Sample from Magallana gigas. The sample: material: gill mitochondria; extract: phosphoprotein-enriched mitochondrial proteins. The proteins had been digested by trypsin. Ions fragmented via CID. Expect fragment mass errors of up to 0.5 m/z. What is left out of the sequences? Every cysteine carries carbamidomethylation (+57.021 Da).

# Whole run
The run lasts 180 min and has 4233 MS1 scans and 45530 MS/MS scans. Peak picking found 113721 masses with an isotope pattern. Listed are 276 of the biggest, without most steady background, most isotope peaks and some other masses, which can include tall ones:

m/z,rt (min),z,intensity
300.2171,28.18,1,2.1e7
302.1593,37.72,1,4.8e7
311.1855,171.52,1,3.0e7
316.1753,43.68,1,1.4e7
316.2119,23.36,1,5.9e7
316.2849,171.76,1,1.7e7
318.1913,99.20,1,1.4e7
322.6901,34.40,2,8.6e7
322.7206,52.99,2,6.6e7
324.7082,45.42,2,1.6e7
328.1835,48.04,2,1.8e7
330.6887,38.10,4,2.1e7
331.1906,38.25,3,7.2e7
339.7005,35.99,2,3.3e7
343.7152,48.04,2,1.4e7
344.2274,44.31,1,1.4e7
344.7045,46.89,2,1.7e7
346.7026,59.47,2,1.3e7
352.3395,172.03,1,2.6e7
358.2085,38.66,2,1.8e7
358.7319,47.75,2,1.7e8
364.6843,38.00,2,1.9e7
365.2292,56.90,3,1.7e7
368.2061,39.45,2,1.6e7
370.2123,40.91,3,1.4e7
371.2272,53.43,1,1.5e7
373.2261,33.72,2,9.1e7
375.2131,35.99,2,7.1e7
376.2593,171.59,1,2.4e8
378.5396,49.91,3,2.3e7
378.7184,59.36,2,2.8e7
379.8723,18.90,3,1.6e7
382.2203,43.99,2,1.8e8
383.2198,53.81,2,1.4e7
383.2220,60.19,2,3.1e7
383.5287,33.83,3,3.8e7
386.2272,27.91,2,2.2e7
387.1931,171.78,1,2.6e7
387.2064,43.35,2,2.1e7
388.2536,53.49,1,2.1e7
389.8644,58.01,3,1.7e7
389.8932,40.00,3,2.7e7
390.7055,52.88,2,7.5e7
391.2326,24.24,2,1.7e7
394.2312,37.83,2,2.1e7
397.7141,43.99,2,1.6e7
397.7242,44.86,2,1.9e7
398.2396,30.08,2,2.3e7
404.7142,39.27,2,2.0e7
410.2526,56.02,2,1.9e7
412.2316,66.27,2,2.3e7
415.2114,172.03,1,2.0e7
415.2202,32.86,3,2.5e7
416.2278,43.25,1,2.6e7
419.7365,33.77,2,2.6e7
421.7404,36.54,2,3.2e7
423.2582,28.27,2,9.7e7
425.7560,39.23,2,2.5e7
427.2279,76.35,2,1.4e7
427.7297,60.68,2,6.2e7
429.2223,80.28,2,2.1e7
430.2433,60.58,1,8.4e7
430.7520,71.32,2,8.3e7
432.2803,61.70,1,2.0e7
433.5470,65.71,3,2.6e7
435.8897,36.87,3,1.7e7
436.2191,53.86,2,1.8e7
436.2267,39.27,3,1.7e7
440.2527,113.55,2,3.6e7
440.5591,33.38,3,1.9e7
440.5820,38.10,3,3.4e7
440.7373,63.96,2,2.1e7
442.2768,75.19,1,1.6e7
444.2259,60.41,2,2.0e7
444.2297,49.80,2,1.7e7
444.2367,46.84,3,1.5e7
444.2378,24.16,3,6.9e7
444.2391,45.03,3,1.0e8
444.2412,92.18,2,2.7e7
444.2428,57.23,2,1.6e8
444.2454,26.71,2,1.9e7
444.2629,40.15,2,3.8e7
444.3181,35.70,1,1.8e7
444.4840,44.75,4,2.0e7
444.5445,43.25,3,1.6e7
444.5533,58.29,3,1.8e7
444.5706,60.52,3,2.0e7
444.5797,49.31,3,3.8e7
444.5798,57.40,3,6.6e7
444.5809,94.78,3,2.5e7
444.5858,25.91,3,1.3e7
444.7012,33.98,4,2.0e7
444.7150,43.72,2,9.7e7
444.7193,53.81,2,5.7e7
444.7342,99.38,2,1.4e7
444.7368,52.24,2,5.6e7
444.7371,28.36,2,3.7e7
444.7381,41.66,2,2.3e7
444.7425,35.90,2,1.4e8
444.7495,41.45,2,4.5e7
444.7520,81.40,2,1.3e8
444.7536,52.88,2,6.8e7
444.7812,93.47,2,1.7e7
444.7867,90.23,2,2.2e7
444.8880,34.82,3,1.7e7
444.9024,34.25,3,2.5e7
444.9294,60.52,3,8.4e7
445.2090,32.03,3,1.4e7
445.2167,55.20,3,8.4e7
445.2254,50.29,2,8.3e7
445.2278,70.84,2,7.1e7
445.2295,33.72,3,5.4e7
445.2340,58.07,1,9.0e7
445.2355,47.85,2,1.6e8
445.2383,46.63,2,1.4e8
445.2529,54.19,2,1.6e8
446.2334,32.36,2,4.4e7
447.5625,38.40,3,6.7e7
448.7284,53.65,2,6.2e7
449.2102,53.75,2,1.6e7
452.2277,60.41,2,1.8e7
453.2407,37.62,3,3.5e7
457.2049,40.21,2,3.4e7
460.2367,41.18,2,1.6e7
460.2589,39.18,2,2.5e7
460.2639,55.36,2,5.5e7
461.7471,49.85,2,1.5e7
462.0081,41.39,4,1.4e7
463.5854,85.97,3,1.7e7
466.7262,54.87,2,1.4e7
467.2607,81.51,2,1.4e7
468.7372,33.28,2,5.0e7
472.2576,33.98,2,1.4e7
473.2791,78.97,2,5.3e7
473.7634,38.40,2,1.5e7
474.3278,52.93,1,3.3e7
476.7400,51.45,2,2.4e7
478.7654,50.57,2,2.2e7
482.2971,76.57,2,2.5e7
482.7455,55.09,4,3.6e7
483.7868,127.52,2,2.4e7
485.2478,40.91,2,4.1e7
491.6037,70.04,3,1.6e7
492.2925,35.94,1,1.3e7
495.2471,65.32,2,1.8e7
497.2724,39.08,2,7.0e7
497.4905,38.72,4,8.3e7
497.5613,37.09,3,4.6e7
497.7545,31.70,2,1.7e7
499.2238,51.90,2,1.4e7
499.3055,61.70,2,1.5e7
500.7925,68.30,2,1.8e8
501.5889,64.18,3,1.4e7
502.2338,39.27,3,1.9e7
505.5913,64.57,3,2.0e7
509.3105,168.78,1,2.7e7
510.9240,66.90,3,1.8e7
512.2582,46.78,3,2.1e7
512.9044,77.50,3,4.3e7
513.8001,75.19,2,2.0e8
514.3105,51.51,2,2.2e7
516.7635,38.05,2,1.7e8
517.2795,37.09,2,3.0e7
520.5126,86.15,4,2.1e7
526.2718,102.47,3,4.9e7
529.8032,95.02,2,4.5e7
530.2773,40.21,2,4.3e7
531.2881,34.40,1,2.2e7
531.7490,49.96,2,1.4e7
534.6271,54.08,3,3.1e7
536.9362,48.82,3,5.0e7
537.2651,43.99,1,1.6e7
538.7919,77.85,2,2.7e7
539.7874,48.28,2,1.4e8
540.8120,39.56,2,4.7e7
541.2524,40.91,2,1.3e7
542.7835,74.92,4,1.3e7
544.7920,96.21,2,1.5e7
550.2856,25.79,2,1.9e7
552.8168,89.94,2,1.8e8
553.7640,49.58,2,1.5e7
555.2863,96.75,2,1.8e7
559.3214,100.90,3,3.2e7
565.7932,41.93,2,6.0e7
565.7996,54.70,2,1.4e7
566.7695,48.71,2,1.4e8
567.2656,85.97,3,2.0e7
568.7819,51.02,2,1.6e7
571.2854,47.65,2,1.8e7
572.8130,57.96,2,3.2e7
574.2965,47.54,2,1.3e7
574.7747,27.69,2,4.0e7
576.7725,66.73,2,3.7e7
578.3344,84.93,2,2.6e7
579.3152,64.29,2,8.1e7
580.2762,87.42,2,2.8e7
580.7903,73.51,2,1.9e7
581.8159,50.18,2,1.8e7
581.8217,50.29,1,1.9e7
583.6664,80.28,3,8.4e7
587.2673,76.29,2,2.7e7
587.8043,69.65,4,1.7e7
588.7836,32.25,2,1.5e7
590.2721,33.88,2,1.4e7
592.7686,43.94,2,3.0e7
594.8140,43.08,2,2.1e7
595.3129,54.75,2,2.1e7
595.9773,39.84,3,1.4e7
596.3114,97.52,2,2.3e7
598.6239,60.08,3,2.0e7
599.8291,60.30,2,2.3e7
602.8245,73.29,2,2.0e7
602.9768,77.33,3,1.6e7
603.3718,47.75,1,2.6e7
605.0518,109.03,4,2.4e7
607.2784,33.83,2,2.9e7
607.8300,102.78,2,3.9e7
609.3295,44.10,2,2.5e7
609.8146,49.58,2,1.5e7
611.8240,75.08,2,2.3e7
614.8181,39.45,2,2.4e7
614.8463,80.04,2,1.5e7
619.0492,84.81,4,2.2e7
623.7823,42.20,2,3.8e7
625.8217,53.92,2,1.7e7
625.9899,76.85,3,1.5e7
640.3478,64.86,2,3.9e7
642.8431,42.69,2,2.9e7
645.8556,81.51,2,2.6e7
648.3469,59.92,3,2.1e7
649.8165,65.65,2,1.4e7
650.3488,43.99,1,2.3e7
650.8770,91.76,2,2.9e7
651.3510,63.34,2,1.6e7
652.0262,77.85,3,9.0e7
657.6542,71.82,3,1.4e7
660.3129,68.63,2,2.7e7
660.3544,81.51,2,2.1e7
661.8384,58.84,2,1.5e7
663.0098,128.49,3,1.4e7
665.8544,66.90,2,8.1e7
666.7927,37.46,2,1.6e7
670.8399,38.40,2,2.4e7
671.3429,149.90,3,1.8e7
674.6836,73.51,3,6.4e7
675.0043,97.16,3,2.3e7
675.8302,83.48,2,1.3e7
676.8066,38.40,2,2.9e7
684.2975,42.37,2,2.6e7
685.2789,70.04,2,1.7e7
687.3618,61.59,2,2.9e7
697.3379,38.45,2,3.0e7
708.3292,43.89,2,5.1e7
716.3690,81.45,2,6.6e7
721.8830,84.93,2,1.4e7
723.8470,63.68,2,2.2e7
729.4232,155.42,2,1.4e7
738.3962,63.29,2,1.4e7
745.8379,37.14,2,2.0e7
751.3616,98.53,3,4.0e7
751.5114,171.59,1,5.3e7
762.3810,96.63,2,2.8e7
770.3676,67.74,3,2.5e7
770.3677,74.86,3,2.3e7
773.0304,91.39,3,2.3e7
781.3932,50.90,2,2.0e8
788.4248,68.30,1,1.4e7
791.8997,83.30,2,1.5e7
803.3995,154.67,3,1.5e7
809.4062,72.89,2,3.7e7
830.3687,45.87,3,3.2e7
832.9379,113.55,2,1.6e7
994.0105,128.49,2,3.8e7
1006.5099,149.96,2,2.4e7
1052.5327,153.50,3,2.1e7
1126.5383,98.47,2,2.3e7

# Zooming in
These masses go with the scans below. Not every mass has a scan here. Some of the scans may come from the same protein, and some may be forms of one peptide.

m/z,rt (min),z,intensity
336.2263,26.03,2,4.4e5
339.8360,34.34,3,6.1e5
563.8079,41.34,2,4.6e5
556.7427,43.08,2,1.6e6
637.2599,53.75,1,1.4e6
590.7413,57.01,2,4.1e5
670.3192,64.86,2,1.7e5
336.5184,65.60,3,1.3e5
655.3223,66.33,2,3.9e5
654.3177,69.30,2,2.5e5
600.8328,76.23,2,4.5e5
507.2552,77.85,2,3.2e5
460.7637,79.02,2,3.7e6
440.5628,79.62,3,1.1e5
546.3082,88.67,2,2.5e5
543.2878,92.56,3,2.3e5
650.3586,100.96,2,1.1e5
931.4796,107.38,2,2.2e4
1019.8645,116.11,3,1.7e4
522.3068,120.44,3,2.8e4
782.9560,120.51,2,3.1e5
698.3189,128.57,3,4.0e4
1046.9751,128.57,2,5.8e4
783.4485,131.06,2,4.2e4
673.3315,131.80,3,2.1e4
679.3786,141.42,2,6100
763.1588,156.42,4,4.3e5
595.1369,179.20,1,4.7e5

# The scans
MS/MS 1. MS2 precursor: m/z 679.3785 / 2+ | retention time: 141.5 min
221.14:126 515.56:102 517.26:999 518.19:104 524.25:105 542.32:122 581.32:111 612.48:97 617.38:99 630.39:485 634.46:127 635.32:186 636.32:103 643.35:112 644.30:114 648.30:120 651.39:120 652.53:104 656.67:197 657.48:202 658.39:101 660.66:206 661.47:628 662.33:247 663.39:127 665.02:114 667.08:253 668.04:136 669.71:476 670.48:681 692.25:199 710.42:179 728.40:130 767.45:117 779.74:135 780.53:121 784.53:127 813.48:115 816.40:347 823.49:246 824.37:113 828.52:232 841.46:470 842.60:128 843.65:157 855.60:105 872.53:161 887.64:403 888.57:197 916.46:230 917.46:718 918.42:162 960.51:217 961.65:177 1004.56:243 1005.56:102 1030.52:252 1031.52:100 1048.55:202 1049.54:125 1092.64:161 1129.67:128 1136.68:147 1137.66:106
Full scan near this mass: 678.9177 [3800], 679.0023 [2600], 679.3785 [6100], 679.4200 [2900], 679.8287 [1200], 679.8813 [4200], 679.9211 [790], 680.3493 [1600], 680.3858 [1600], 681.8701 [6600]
Plausible peptides:
1) EVVITWLPWSK [confident]
Protein: protein-tyrosine-phosphatase (A0A8W8IGY4, Magallana gigas)
Fragment ions: 517.26 [y4+]; 630.39 [y5+]; 816.40 [y6+]; 917.46 [y7+]; 1030.52 [y8+]; 1129.67 [y9+]; 542.32 [b5+]; 728.40 [b6+]; 841.46 [b7+]; 524.25 [b5-H2O+]; 710.42 [b6-H2O+]; 823.49 [b7-H2O+]; 813.48 [a7+]; 670.48 [prec-H2O++]; 518.19 [y4+ isotope]; 824.37 [b7-H2O+ isotope]; 842.60 [b7+ isotope]; 918.42 [y7+ isotope]; 1031.52 [y8+ isotope]

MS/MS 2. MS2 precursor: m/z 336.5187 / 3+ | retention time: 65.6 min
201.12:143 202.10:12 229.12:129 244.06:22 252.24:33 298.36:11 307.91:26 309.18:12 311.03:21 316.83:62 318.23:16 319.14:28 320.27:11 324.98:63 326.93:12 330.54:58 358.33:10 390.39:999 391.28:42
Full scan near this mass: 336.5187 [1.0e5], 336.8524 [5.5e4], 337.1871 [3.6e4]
Plausible peptides:
1) DLFEDKIK [fairly confident]
Protein: Guanine nucleotide-binding protein G(i) subunit alpha (A0A8W8LPX9, Magallana gigas)
Fragment ions: 252.24 [y4++]; 316.83 [y5++]; 390.39 [y6++]; 229.12 [b2+]; 201.12 [a2+]

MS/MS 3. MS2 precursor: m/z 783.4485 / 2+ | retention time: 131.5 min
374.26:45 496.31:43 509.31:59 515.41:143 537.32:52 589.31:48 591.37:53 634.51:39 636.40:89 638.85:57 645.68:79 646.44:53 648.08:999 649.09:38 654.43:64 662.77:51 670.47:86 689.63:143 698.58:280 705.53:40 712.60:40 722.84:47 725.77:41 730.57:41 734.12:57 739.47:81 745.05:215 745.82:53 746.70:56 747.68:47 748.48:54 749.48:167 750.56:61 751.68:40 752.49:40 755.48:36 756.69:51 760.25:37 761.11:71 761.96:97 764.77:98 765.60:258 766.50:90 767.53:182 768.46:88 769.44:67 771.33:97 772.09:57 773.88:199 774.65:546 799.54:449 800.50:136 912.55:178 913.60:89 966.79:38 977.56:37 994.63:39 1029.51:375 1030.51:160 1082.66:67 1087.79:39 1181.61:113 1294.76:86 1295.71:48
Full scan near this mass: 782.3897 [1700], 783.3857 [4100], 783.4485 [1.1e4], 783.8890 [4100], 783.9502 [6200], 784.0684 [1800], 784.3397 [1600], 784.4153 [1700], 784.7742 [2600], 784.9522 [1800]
Plausible peptides:
1) GLTPN(deam)GLLPLGALSGGK [fairly confident]
Protein: Serine/threonine-protein phosphatase (CGI_10026072, K1QLM3, Magallana gigas)
Fragment ions: 589.31 [y7+]; 799.54 [y9+]; 912.55 [y10+]; 1082.66 [y12+]; 1294.76 [y14+]; 648.08 [y14++]; 698.58 [y15++]; 654.43 [b7+]; 767.53 [b8+]; 977.56 [b10+]; 515.41 [y6-NH3+]; 689.63 [y15-H2O++]; 636.40 [b7-H2O+]; 749.48 [b8-H2O+]; 1087.79 [b12-H2O+]; 739.47 [a8+]; 774.65 [prec-H2O++]; 768.46 [b8+ isotope]; 800.50 [y9+ isotope]; 913.60 [y10+ isotope]; 1295.71 [y14+ isotope]

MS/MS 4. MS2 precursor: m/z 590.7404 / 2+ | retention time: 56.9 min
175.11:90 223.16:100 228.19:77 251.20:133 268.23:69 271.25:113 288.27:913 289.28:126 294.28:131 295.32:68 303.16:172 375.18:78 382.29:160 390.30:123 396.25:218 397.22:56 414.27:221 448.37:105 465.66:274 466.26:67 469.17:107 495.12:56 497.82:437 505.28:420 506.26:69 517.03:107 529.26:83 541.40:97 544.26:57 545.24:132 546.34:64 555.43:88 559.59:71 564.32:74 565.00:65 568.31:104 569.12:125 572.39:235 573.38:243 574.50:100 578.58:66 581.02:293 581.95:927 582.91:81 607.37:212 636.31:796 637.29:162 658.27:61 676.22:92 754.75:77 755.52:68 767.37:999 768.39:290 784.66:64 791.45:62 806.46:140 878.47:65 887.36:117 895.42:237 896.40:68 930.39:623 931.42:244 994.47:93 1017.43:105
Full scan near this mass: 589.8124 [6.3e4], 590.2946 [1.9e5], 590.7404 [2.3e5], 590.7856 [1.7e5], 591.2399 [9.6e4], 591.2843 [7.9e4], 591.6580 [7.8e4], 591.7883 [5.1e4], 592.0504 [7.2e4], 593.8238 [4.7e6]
Plausible peptides:
1) YSYMMDTNR [confident]
Protein: BPL/LPL catalytic domain-containing protein (A0A8W8IR56, Magallana gigas)
Fragment ions: 175.11 [y1+]; 390.30 [y3+]; 505.28 [y4+]; 636.31 [y5+]; 767.37 [y6+]; 930.39 [y7+]; 465.66 [y7++]; 1017.43 [y8+]; 251.20 [b2+]; 414.27 [b3+]; 545.24 [b4+]; 676.22 [b5+]; 791.45 [b6+]; 271.25 [y2-H2O+]; 375.18 [y6-H2O++]; 396.25 [b3-H2O+]; 658.27 [b5-H2O+]; 223.16 [a2+]; 581.95 [prec-H2O++]; 506.26 [y4+ isotope]; 546.34 [b4+ isotope]; 637.29 [y5+ isotope]; 768.39 [y6+ isotope]; 931.42 [y7+ isotope]

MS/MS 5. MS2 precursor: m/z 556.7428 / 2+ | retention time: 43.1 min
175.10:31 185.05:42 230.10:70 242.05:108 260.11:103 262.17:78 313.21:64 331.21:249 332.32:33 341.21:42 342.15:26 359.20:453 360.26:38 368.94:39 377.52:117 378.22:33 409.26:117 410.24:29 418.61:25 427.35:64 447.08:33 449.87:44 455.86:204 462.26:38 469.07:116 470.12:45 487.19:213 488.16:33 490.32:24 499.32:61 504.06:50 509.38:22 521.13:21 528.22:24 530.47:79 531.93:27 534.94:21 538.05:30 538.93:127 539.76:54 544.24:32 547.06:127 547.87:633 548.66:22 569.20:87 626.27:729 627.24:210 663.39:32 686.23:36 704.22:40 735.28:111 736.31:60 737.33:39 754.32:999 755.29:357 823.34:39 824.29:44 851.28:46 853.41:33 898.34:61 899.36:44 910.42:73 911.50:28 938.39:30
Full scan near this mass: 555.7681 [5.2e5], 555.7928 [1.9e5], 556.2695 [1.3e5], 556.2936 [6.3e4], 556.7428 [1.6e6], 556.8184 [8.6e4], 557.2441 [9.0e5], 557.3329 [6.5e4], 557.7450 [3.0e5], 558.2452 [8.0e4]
Plausible peptides:
1) DSGVQGCFSR [confident]
Protein: Guanine nucleotide-binding protein G(i) subunit alpha (A0A8W8LPX9, Magallana gigas)
Fragment ions: 262.17 [y2+]; 409.26 [y3+]; 569.20 [y4+]; 626.27 [y5+]; 754.32 [y6+]; 853.41 [y7+]; 455.86 [y8++]; 260.11 [b3+]; 359.20 [b4+]; 487.19 [b5+]; 544.24 [b6+]; 704.22 [b7+]; 851.28 [b8+]; 938.39 [b9+]; 185.05 [b2-H2O+]; 242.05 [b3-H2O+]; 341.21 [b4-H2O+]; 469.07 [b5-H2O+]; 686.23 [b7-H2O+]; 331.21 [a4+]; 823.34 [a8+]; 547.87 [prec-H2O++]; 360.26 [b4+ isotope]; 410.24 [y3+ isotope]; 488.16 [b5+ isotope]; 627.24 [y5+ isotope]; 755.29 [y6+ isotope]

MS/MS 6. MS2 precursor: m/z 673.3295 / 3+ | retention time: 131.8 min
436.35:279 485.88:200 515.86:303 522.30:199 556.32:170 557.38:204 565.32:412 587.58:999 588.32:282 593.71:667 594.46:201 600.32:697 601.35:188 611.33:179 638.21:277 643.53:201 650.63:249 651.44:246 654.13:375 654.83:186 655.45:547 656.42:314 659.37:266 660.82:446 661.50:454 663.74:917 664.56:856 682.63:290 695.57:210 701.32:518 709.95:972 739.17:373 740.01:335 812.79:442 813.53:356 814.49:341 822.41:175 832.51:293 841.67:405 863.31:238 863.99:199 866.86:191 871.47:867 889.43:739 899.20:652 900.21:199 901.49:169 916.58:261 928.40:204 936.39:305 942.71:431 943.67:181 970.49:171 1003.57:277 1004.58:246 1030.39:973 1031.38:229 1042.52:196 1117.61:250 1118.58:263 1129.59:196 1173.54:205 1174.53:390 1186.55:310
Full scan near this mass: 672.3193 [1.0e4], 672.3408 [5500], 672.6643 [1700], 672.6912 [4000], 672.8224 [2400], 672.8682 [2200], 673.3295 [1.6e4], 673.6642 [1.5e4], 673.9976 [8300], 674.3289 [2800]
Plausible peptides:
1) APVFDELEEVGMTPEGGLK [fairly confident]
Protein: Uncharacterized protein (CGI_10021671, K1Q9W9, Magallana gigas)
Fragment ions: 600.32 [y6+]; 701.32 [y7+]; 832.51 [y8+]; 889.43 [y9+]; 1117.61 [y11+]; 901.49 [b8+]; 1030.39 [b9+]; 515.86 [b9++]; 1129.59 [b10+]; 565.32 [b10++]; 1186.55 [b11+]; 593.71 [b11++]; 709.95 [b13++]; 936.39 [b18++]; 556.32 [b10-H2O++]; 659.37 [b6+ or b12++]; 601.35 [y6+ isotope]; 1031.38 [b9+ isotope]

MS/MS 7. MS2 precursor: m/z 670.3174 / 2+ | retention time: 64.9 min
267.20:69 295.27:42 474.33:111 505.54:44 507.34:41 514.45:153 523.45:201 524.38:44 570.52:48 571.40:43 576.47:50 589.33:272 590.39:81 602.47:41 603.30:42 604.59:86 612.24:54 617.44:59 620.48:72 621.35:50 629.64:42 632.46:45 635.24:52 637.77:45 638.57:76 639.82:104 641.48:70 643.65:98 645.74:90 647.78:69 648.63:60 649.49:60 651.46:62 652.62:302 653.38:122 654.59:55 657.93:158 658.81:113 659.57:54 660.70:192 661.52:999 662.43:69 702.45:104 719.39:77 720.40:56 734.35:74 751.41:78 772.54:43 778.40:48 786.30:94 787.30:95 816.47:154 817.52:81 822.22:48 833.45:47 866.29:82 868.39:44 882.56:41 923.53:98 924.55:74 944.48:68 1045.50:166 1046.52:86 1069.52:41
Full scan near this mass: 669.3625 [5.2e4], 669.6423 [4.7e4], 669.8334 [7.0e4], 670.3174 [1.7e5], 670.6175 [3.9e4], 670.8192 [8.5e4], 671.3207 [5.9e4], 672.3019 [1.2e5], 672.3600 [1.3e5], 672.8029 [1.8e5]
Plausible peptides:
1) MYTQNIDGLER [confident]
Protein: NAD-dependent deacetylase sirtuin-3, mitochondrial (CGI_10007855, K1P7P4, Magallana gigas)
Fragment ions: 474.33 [y4+]; 589.33 [y5+]; 702.45 [y6+]; 816.47 [y7+]; 944.48 [y8+]; 1045.50 [y9+]; 523.45 [y9++]; 751.41 [b6+]; 866.29 [b7+]; 923.53 [b8+]; 514.45 [y9-H2O++]; 507.34 [b4-NH3+]; 734.35 [b6-NH3+]; 267.20 [a2+]; 661.52 [prec-H2O++]; 590.39 [y5+ isotope]; 817.52 [y7+ isotope]; 924.55 [b8+ isotope]; 1046.52 [y9+ isotope]

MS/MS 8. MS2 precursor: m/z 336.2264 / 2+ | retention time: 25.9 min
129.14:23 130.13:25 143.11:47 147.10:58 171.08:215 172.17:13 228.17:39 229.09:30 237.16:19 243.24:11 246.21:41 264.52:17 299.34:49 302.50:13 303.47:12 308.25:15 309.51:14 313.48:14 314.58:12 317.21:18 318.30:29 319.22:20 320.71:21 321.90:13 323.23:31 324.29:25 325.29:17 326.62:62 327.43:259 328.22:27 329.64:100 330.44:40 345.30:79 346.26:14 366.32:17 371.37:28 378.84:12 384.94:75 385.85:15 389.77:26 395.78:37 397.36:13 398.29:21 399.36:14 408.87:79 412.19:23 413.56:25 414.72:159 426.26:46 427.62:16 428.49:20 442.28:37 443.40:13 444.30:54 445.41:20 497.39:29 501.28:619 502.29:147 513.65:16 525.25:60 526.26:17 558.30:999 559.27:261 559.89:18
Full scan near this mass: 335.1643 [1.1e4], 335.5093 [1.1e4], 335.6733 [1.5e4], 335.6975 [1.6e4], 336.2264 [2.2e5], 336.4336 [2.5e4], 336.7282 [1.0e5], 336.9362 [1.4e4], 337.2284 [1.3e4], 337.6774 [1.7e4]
Plausible peptides:
1) LGGVVVK [confident]
Protein: BPL/LPL catalytic domain-containing protein (A0A8W8IR56, Magallana gigas)
Fragment ions: 147.10 [y1+]; 246.21 [y2+]; 345.30 [y3+]; 444.30 [y4+]; 501.28 [y5+]; 558.30 [y6+]; 171.08 [b2+]; 426.26 [b5+]; 525.25 [b6+]; 129.14 [y1-H2O+]; 143.11 [a2+]; 398.29 [a5+]; 327.43 [prec-H2O++]; 445.41 [y4+ isotope]; 502.29 [y5+ isotope]; 526.26 [b6+ isotope]; 559.27 [y6+ isotope]

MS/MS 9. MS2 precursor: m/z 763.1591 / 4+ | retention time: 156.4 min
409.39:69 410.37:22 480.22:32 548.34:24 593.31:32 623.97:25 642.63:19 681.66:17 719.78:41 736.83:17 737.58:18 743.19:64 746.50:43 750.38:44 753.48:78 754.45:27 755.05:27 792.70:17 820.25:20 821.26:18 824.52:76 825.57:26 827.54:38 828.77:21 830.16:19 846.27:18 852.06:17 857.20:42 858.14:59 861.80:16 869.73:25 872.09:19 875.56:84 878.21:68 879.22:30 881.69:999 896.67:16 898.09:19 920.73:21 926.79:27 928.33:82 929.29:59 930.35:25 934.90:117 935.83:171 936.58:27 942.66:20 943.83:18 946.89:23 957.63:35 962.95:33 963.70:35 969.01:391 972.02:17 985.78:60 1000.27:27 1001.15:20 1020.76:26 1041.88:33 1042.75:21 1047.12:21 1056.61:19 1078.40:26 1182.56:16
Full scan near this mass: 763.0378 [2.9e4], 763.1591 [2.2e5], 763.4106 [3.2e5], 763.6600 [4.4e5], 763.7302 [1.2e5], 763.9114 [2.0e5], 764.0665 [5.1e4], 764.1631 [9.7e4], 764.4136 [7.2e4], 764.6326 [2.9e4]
Plausible peptides:
1) NNKPVNTSILNPLVHLLGDDAACIAYVK [confident]
Protein: calcium/calmodulin-dependent protein kinase (CGI_10026068, K1PZN1, Magallana gigas)
Fragment ions: 409.39 [y3+]; 480.22 [y4+]; 593.31 [y5+]; 753.48 [y6+]; 824.52 [y7+]; 928.33 [y17++]; 878.21 [b16++]; 934.90 [b17++]; 1020.76 [b19++]; 875.56 [b25-H2O+++ or b25-NH3+++]; 935.83 [b26+++ or y26-NH3+++]; 410.37 [y3+ isotope]; 754.45 [y6+ isotope]; 825.57 [y7+ isotope]

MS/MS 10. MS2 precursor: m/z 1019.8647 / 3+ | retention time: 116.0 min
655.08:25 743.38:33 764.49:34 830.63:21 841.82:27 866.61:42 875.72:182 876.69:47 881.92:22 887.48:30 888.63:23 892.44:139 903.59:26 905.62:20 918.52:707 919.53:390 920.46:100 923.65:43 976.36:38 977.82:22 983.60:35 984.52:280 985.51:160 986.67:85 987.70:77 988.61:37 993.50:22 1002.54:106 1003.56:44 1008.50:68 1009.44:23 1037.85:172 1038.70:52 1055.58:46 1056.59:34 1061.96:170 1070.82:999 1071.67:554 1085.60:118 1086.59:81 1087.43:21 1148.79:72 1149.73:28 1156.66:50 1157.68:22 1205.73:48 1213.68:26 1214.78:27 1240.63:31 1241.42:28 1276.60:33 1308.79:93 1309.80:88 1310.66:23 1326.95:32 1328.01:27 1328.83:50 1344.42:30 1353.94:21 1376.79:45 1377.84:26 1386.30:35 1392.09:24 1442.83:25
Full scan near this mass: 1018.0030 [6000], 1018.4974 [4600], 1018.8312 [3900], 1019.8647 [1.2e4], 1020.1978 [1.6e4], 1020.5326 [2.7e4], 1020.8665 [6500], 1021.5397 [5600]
Plausible peptides:
1) NYQTAALRPPPVPYIYQTPGGQEIDLR [confident]
Protein: Uncharacterized protein (CGI_10021671, K1Q9W9, Magallana gigas)
Fragment ions: 887.48 [y8+]; 984.52 [y9+]; 1085.60 [y10+]; 1213.68 [y11+]; 875.72 [y15++]; 1070.82 [y19++]; 1148.79 [y20++]; 1326.95 [y24++]; 918.52 [b8+]; 1308.79 [b12+]; 1037.85 [b18++]; 1061.96 [y19-H2O++ or y19-NH3++]; 919.53 [b8+ isotope]; 985.51 [y9+ isotope]; 1086.59 [y10+ isotope]; 1309.80 [b12+ isotope]

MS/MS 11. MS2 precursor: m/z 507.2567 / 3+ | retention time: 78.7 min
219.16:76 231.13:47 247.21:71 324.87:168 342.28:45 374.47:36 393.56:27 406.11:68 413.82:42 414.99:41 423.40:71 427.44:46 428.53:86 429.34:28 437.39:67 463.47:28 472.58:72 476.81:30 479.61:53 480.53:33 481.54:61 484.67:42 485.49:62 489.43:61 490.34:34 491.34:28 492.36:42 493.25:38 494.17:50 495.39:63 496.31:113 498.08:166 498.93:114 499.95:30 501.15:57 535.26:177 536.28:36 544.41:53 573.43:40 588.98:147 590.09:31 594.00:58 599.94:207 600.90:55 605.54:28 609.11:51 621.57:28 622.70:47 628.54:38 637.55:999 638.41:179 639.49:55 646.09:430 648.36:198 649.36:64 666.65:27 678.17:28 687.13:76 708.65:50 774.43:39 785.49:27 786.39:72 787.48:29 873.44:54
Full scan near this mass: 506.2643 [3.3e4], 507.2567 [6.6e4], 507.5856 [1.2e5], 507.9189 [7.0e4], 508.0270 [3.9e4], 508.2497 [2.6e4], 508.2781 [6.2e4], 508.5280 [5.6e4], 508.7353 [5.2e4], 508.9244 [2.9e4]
Plausible peptides:
1) FVSVESHPDFSIR [leaning]
2) RHVDILM(ox)DTFEK [doubtful]
More than one peptide fits the precursor and some of the fragments.
Protein: protein-tyrosine-phosphatase (A0A8W8IGY4, Magallana gigas), if the peptide is right
Fragment ions for the leading candidate: 247.21 [b2+]; 786.39 [b7+]; 535.26 [y9-H2O++]; 219.16 [a2+]; 637.55 [y11++ or y5+]; 787.48 [b7+ isotope]

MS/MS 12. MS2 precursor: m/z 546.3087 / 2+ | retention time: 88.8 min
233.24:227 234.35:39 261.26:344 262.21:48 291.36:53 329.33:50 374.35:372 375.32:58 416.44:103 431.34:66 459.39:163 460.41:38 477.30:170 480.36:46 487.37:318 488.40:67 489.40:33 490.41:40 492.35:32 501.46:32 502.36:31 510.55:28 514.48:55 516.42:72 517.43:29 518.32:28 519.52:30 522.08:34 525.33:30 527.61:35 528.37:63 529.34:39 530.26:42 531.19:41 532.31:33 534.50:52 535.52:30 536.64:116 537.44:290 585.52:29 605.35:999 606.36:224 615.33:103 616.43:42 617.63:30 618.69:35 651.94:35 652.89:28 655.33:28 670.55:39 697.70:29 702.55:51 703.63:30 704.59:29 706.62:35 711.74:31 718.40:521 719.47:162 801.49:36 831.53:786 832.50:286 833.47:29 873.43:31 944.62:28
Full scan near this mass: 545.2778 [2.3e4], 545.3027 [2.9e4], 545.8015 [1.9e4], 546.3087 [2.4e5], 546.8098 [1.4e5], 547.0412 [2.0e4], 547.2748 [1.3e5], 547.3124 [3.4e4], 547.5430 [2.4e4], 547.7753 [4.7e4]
Plausible peptides:
1) FLLLGAGESGK [confident]
Protein: Guanine nucleotide-binding protein G(i) subunit alpha (A0A8W8LPX9, Magallana gigas)
Fragment ions: 291.36 [y3+]; 477.30 [y5+]; 605.35 [y7+]; 718.40 [y8+]; 831.53 [y9+]; 416.44 [y9++]; 944.62 [y10+]; 261.26 [b2+]; 374.35 [b3+]; 487.37 [b4+]; 615.33 [b6+]; 801.49 [b8+]; 530.26 [y6-H2O+]; 233.24 [a2+]; 459.39 [a4+]; 516.42 [a5+]; 537.44 [prec-H2O++]; 375.32 [b3+ isotope]; 488.40 [b4+ isotope]; 606.36 [y7+ isotope]; 616.43 [b6+ isotope]; 719.47 [y8+ isotope]; 832.50 [y9+ isotope]

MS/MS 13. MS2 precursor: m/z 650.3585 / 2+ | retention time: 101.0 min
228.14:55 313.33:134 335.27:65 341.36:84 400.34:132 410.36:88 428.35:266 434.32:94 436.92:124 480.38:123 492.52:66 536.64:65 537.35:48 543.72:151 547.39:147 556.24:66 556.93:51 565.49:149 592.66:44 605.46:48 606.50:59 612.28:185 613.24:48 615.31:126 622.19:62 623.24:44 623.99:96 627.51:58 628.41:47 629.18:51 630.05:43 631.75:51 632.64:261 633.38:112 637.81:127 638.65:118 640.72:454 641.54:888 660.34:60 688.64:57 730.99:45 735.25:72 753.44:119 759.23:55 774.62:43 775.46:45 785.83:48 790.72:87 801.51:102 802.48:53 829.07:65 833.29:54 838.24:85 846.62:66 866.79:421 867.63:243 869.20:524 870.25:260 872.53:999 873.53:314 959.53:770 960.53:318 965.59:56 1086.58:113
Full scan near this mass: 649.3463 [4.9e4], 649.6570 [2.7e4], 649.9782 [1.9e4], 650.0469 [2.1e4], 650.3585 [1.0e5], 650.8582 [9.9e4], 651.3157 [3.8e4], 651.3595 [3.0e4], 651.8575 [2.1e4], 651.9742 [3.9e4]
Plausible peptides:
1) GLGLSPDIIVCR [confident]
Protein: CTP synthase (CGI_10026810, K1R0P8, Magallana gigas)
Fragment ions: 335.27 [y2+]; 434.32 [y3+]; 547.39 [y4+]; 660.34 [y5+]; 775.46 [y6+]; 872.53 [y7+]; 436.92 [y7++]; 959.53 [y8+]; 480.38 [y8++]; 565.49 [y10++]; 228.14 [b3+]; 341.36 [b4+]; 428.35 [b5+]; 753.44 [b8+]; 866.79 [b9+]; 965.59 [b10+]; 410.36 [b5-H2O+]; 313.33 [a4+]; 400.34 [a5+]; 641.54 [prec-H2O++]; 867.63 [b9+ isotope]; 873.53 [y7+ isotope]; 960.53 [y8+ isotope]

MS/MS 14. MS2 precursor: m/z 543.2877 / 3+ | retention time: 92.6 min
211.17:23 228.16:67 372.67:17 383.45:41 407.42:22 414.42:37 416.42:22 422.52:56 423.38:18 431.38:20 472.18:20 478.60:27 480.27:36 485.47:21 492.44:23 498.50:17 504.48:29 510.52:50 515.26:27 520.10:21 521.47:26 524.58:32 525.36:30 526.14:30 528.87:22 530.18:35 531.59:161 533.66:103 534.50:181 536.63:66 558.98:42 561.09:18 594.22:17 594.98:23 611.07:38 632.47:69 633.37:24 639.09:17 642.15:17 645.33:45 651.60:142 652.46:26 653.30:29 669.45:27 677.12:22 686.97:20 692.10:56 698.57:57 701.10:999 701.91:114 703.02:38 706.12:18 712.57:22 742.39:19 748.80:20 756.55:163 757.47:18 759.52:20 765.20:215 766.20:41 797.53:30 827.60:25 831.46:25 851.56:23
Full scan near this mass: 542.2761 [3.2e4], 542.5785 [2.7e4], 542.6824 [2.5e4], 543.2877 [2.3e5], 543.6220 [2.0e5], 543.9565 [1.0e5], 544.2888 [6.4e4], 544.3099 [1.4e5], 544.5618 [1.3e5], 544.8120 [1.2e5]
Plausible peptides:
1) VQVNLDKWTAYYK [confident]
Protein: BPL/LPL catalytic domain-containing protein (A0A8W8IR56, Magallana gigas)
Fragment ions: 645.33 [y5+]; 831.46 [y6+]; 480.27 [y7++]; 651.60 [y10++]; 701.10 [y11++]; 765.20 [y12++]; 228.16 [b2+]; 669.45 [b6+]; 797.53 [b7+]; 533.66 [b9-H2O++]

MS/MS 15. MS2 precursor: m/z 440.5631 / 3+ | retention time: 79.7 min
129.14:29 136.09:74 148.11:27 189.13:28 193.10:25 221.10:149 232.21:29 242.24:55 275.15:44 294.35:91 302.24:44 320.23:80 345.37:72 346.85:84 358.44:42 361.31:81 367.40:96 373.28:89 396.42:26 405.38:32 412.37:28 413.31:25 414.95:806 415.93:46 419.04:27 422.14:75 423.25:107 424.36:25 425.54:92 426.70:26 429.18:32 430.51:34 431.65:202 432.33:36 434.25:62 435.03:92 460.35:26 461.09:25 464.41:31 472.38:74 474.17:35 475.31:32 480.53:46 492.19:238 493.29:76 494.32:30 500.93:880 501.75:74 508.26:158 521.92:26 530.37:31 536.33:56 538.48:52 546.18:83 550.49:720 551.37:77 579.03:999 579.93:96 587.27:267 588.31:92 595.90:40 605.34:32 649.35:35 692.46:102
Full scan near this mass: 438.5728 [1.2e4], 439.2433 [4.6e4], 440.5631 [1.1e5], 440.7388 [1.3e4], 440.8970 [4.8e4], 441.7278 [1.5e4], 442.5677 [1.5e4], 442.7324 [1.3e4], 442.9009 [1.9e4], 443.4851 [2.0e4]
Plausible peptides:
1) YGVGDIKPEWR [confident]
Protein: Nardilysin (CGI_10006407, K1PF88, Magallana gigas)
Fragment ions: 587.27 [y4+]; 414.95 [y6++]; 500.93 [y8++]; 550.49 [y9++]; 579.03 [y10++]; 221.10 [b2+]; 320.23 [b3+]; 492.19 [b5+]; 605.34 [b6+]; 193.10 [a2+]; 294.35 [y4++ or b6-H2O++]; 367.40 [b7++ or y9+++]; 493.29 [b5+ isotope]; 588.31 [y4+ isotope]

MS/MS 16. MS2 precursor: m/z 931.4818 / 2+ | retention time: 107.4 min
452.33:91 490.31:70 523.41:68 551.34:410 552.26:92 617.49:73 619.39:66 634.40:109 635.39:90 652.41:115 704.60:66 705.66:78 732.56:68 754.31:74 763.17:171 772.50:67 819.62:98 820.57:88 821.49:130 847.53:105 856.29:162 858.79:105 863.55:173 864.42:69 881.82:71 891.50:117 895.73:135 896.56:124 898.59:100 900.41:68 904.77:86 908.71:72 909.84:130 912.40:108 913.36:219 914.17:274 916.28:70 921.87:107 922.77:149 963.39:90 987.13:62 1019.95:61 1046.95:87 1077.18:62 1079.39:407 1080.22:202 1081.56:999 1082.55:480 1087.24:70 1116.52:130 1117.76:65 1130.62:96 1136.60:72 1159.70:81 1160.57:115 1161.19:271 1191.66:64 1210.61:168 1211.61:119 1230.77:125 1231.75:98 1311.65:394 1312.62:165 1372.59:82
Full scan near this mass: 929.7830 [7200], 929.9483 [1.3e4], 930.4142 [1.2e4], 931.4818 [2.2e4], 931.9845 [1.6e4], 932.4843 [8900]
Plausible peptides:
1) (pyro)-QILNVTEPHDIETIEK [confident]
Protein: Mitochondrial import inner membrane translocase subunit Tim16 (A0A8W8KRV1, Magallana gigas)
Fragment ions: 490.31 [y4+]; 619.39 [y5+]; 732.56 [y6+]; 847.53 [y7+]; 1081.56 [y9+]; 1210.61 [y10+]; 1311.65 [y11+]; 763.17 [y13++]; 819.62 [y14++]; 452.33 [b4+]; 551.34 [b5+]; 652.41 [b6+]; 1130.62 [b10+]; 1372.59 [b12+]; 634.40 [b6-H2O+]; 523.41 [a5+]; 922.77 [prec-H2O++]; 552.26 [b5+ isotope]; 1082.55 [y9+ isotope]; 1211.61 [y10+ isotope]; 1312.62 [y11+ isotope]

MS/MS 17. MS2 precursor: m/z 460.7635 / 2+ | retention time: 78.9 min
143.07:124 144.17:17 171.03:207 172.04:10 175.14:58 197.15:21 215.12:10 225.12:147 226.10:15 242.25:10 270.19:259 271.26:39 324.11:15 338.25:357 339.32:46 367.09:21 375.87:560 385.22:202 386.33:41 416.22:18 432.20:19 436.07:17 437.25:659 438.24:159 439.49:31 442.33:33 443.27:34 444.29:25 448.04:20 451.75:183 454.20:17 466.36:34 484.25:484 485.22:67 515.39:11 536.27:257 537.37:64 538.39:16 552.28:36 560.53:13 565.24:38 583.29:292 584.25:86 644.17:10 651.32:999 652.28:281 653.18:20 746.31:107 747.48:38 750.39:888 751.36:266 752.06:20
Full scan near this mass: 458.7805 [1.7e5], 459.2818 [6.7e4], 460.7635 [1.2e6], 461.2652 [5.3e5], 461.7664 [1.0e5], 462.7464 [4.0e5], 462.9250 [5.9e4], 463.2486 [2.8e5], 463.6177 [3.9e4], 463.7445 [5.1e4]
Plausible peptides:
1) GLVDVVYR [confident]
Protein: Cytochrome b-c1 complex subunit 9 (CGI_10008752, K1QVJ4, Magallana gigas)
Fragment ions: 175.14 [y1+]; 338.25 [y2+]; 437.25 [y3+]; 536.27 [y4+]; 651.32 [y5+]; 750.39 [y6+]; 375.87 [y6++]; 171.03 [b2+]; 270.19 [b3+]; 385.22 [b4+]; 484.25 [b5+]; 583.29 [b6+]; 746.31 [b7+]; 367.09 [b4-H2O+]; 466.36 [b5-H2O+]; 565.24 [b6-H2O+]; 143.07 [a2+]; 451.75 [prec-H2O++]; 386.33 [b4+ isotope]; 438.24 [y3+ isotope]; 485.22 [b5+ isotope]; 537.37 [y4+ isotope]; 584.25 [b6+ isotope]; 652.28 [y5+ isotope]; 747.48 [b7+ isotope]; 751.36 [y6+ isotope]

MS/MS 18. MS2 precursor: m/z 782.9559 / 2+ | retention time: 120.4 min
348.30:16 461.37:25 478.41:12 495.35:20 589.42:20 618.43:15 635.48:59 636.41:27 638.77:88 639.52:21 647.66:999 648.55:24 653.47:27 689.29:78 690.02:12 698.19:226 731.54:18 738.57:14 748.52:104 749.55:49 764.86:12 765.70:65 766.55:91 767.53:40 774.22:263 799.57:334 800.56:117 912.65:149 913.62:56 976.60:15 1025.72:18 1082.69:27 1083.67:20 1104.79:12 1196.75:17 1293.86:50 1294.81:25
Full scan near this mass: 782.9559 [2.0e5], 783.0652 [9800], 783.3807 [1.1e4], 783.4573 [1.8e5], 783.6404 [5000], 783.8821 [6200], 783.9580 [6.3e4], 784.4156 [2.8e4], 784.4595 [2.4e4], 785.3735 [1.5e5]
Compared with scan 3, the neutral mass is about 0.99 Da lighter. The peaks in common include scan 3's y7+, y9+, y10+, y12+, y14++ and y15++.
Plausible peptides:
1) GLTPNGLLPLGALSGGK [confident]
Protein: Serine/threonine-protein phosphatase (CGI_10026072, K1QLM3, Magallana gigas)
Fragment ions: 348.30 [y4+]; 461.37 [y5+]; 589.42 [y7+]; 799.57 [y9+]; 912.65 [y10+]; 1082.69 [y12+]; 1293.86 [y14+]; 647.66 [y14++]; 698.19 [y15++]; 653.47 [b7+]; 766.55 [b8+]; 1104.79 [b12+]; 635.48 [b7-H2O+]; 748.52 [b8-H2O+]; 774.22 [prec-H2O++]; 767.53 [b8+ isotope]; 800.56 [y9+ isotope]; 913.62 [y10+ isotope]; 1083.67 [y12+ isotope]; 1294.81 [y14+ isotope]

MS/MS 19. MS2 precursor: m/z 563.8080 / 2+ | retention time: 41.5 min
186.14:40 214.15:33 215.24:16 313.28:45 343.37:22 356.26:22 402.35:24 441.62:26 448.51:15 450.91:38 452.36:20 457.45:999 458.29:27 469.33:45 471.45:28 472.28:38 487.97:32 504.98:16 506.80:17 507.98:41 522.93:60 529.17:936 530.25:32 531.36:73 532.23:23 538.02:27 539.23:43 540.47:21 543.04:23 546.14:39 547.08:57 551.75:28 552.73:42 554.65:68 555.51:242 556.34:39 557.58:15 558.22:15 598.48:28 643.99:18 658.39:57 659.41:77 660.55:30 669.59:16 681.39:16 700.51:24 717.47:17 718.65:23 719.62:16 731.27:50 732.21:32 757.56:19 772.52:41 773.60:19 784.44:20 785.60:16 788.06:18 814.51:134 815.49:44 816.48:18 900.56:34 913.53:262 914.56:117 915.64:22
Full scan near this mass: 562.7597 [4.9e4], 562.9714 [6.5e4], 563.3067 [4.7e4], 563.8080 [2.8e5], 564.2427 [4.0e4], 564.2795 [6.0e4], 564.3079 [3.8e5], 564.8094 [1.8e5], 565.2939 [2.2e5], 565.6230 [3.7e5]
Plausible peptides:
1) NVVGVEGEPVK [confident]
Protein: Neuroglian (A0A8W8LSE8, Magallana gigas)
Fragment ions: 343.37 [y3+]; 472.28 [y4+]; 529.17 [y5+]; 658.39 [y6+]; 814.51 [y8+]; 913.53 [y9+]; 457.45 [y9++]; 214.15 [b2+]; 313.28 [b3+]; 469.33 [b5+]; 598.48 [b6+]; 784.44 [b8+]; 452.36 [b5-NH3+]; 186.14 [a2+]; 530.25 [y5+ isotope]; 815.49 [y8+ isotope]; 914.56 [y9+ isotope]

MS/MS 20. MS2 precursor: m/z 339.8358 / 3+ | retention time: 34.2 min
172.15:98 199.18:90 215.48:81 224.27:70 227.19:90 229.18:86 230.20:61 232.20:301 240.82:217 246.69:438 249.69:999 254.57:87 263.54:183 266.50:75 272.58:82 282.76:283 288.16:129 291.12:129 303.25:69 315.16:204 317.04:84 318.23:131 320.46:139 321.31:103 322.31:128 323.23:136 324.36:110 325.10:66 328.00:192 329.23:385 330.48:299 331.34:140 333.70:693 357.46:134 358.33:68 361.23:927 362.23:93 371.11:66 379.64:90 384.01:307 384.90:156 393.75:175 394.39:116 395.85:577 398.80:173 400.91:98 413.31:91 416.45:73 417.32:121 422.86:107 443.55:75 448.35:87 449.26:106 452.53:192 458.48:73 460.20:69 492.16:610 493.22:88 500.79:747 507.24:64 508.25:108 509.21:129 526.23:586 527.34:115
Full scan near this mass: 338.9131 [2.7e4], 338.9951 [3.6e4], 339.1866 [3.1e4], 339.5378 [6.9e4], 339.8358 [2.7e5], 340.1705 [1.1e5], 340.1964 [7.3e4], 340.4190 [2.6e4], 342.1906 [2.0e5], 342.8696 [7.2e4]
Plausible peptides:
1) QHFIMEGR [confident]
Protein: Serine/threonine-protein phosphatase (CGI_10026072, K1QLM3, Magallana gigas)
Fragment ions: 232.20 [y2+]; 361.23 [y3+]; 492.16 [y4+]; 246.69 [y4++]; 303.25 [y5++]; 526.23 [b4+]; 329.23 [b5++]; 393.75 [b6++]; 413.31 [b3+ or b7-H2O++]; 362.23 [y3+ isotope]; 493.22 [y4+ isotope]; 527.34 [b4+ isotope]

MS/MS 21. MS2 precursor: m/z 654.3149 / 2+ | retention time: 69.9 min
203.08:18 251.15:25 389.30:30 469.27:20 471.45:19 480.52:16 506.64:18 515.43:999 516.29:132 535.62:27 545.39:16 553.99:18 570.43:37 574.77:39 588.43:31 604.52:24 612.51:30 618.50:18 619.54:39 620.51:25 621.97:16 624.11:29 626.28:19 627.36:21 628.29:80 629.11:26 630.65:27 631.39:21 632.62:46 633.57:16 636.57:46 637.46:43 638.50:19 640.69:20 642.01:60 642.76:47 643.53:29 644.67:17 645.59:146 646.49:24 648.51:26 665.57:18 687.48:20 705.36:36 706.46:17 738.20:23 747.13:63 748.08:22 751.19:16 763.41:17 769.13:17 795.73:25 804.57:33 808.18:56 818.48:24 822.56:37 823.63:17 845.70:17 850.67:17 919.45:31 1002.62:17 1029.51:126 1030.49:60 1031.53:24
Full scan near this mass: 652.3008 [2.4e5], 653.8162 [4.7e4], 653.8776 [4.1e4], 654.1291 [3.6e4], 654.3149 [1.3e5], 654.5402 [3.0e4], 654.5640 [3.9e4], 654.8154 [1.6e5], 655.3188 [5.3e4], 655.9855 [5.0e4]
Plausible peptides:
1) FMPNLCGVNQK [fairly confident]
Protein: Protein kinase C (A0A8W8M3B1, Magallana gigas)
Fragment ions: 389.30 [y3+]; 705.36 [y6+]; 818.48 [y7+]; 1029.51 [y9+]; 515.43 [y9++]; 919.45 [b8+]; 251.15 [a2+]; 645.59 [prec-H2O++]; 706.46 [y6+ isotope]; 1030.49 [y9+ isotope]

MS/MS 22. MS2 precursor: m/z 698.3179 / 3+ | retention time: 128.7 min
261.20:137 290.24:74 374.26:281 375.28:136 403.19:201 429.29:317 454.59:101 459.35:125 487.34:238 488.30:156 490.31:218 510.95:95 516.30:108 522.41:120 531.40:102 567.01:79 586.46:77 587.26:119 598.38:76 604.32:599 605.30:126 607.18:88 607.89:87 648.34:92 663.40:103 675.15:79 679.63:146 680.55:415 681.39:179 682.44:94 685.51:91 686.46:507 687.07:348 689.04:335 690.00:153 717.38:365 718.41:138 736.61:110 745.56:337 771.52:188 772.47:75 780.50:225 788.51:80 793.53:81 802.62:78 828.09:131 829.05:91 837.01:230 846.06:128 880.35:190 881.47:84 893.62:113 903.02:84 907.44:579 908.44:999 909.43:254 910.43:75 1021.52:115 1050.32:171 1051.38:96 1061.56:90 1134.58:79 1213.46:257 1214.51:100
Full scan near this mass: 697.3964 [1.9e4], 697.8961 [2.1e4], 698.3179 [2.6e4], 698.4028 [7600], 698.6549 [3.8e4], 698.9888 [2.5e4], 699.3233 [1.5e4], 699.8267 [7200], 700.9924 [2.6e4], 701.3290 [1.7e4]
Plausible peptides:
1) EYQLNDSAEYYLNSLDR [confident]
Protein: Guanine nucleotide-binding protein G(i) subunit alpha (A0A8W8LPX9, Magallana gigas)
Fragment ions: 290.24 [y2+]; 403.19 [y3+]; 490.31 [y4+]; 604.32 [y5+]; 717.38 [y6+]; 880.35 [y7+]; 522.41 [y8++]; 780.50 [y13++]; 648.34 [b5+]; 1050.32 [b9+]; 1213.46 [b10+]; 607.18 [b10++]; 689.04 [b11++]; 745.56 [b12++]; 802.62 [b13++]; 846.06 [b14++]; 516.30 [b4-H2O+]; 598.38 [b10-H2O++]; 793.53 [b13-H2O++]; 587.26 [y5-NH3+ or y9++]; 837.01 [y14++ or b14-H2O++]; 605.30 [y5+ isotope]; 718.41 [y6+ isotope]; 881.47 [y7+ isotope]; 1051.38 [b9+ isotope]; 1214.51 [b10+ isotope]

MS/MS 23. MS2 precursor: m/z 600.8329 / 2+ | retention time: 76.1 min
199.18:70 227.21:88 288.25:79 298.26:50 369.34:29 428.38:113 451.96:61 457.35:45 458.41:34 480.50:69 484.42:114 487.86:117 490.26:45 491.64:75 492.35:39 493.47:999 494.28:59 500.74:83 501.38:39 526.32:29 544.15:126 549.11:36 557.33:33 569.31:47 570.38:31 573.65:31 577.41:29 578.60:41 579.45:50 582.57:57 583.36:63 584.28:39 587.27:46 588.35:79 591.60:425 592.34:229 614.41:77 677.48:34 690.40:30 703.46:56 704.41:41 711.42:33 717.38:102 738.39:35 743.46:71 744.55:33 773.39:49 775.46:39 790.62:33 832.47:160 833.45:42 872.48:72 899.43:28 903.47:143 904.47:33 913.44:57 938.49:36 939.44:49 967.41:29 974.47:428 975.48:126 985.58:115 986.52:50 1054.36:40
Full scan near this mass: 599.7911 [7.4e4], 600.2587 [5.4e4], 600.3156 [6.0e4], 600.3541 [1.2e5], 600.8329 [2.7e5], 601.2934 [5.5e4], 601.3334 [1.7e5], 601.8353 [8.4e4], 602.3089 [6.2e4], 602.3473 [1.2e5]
Plausible peptides:
1) ILAADINSDLR [confident]
Protein: Integrin alpha first immunoglubulin-like domain-containing protein (A0A8W8MF58, Magallana gigas)
Fragment ions: 288.25 [y2+]; 490.26 [y4+]; 717.38 [y6+]; 832.47 [y7+]; 903.47 [y8+]; 974.47 [y9+]; 487.86 [y9++]; 544.15 [y10++]; 227.21 [b2+]; 298.26 [b3+]; 369.34 [b4+]; 484.42 [b5+]; 711.42 [b7+]; 913.44 [b9+]; 587.27 [y5-NH3+]; 579.45 [b6-H2O+]; 199.18 [a2+]; 591.60 [prec-H2O++]; 833.45 [y7+ isotope]; 904.47 [y8+ isotope]; 975.48 [y9+ isotope]

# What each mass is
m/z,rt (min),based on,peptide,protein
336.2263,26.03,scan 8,LGGVVVK,BPL/LPL catalytic domain-containing protein (A0A8W8IR56)
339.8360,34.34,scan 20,QHFIMEGR,Serine/threonine-protein phosphatase (K1QLM3)
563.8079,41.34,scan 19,NVVGVEGEPVK,Neuroglian (A0A8W8LSE8)
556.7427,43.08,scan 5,DSGVQGCFSR,Guanine nucleotide-binding protein G(i) subunit alpha (A0A8W8LPX9)
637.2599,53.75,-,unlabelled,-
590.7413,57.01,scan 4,YSYMMDTNR,BPL/LPL catalytic domain-containing protein (A0A8W8IR56)
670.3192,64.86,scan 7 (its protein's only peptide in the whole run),MYTQNIDGLER,"NAD-dependent deacetylase sirtuin-3, mitochondrial (K1P7P4) (rests on one peptide)"
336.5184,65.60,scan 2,DLFEDKIK,Guanine nucleotide-binding protein G(i) subunit alpha (A0A8W8LPX9)
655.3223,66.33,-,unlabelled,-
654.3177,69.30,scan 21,FMPNLCGVNQK,Protein kinase C (A0A8W8M3B1)
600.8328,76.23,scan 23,ILAADINSDLR,Integrin alpha first immunoglubulin-like domain-containing protein (A0A8W8MF58)
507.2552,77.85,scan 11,FVSVESHPDFSIR (uncertain),"protein-tyrosine-phosphatase (A0A8W8IGY4), if the peptide is right"
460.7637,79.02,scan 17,GLVDVVYR,Cytochrome b-c1 complex subunit 9 (K1QVJ4)
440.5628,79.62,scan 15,YGVGDIKPEWR,Nardilysin (K1PF88)
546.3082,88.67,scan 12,FLLLGAGESGK,Guanine nucleotide-binding protein G(i) subunit alpha (A0A8W8LPX9)
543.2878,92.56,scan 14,VQVNLDKWTAYYK,BPL/LPL catalytic domain-containing protein (A0A8W8IR56)
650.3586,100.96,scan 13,GLGLSPDIIVCR,CTP synthase (K1R0P8)
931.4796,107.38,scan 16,(pyro)-QILNVTEPHDIETIEK,Mitochondrial import inner membrane translocase subunit Tim16 (A0A8W8KRV1)
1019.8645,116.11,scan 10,NYQTAALRPPPVPYIYQTPGGQEIDLR,Uncharacterized protein (K1Q9W9)
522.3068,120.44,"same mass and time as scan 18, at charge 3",GLTPNGLLPLGALSGGK,Serine/threonine-protein phosphatase (K1QLM3)
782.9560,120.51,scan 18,GLTPNGLLPLGALSGGK,Serine/threonine-protein phosphatase (K1QLM3)
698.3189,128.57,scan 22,EYQLNDSAEYYLNSLDR,Guanine nucleotide-binding protein G(i) subunit alpha (A0A8W8LPX9)
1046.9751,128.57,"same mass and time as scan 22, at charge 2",EYQLNDSAEYYLNSLDR,Guanine nucleotide-binding protein G(i) subunit alpha (A0A8W8LPX9)
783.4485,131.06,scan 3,GLTPN(deam)GLLPLGALSGGK,Serine/threonine-protein phosphatase (K1QLM3)
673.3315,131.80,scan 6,APVFDELEEVGMTPEGGLK,Uncharacterized protein (K1Q9W9)
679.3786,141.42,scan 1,EVVITWLPWSK,protein-tyrosine-phosphatase (A0A8W8IGY4)
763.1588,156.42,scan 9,NNKPVNTSILNPLVHLLGDDAACIAYVK,calcium/calmodulin-dependent protein kinase (K1PZN1)
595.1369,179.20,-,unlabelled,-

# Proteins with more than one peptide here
- Scans 2, 5, 12 and 22: 4 peptides of Guanine nucleotide-binding protein G(i) subunit alpha (A0A8W8LPX9, Magallana gigas). These scans cover residues 39-49, 136-145, 148-164 and 275-282 of its 357 residues.
- Scans 3, 18 and 20: 2 peptides of Serine/threonine-protein phosphatase (CGI_10026072, K1QLM3, Magallana gigas). These scans cover residues 45-52 and 479-495 of its 539 residues.
- Scans 4, 8 and 14: 3 peptides of BPL/LPL catalytic domain-containing protein (A0A8W8IR56, Magallana gigas). These scans cover residues 88-100, 421-429 and 712-718 of its 859 residues.
- Scans 6 and 10: 2 peptides of Uncharacterized protein (CGI_10021671, K1Q9W9, Magallana gigas). These scans cover residues 132-150 and 296-322 of its 796 residues.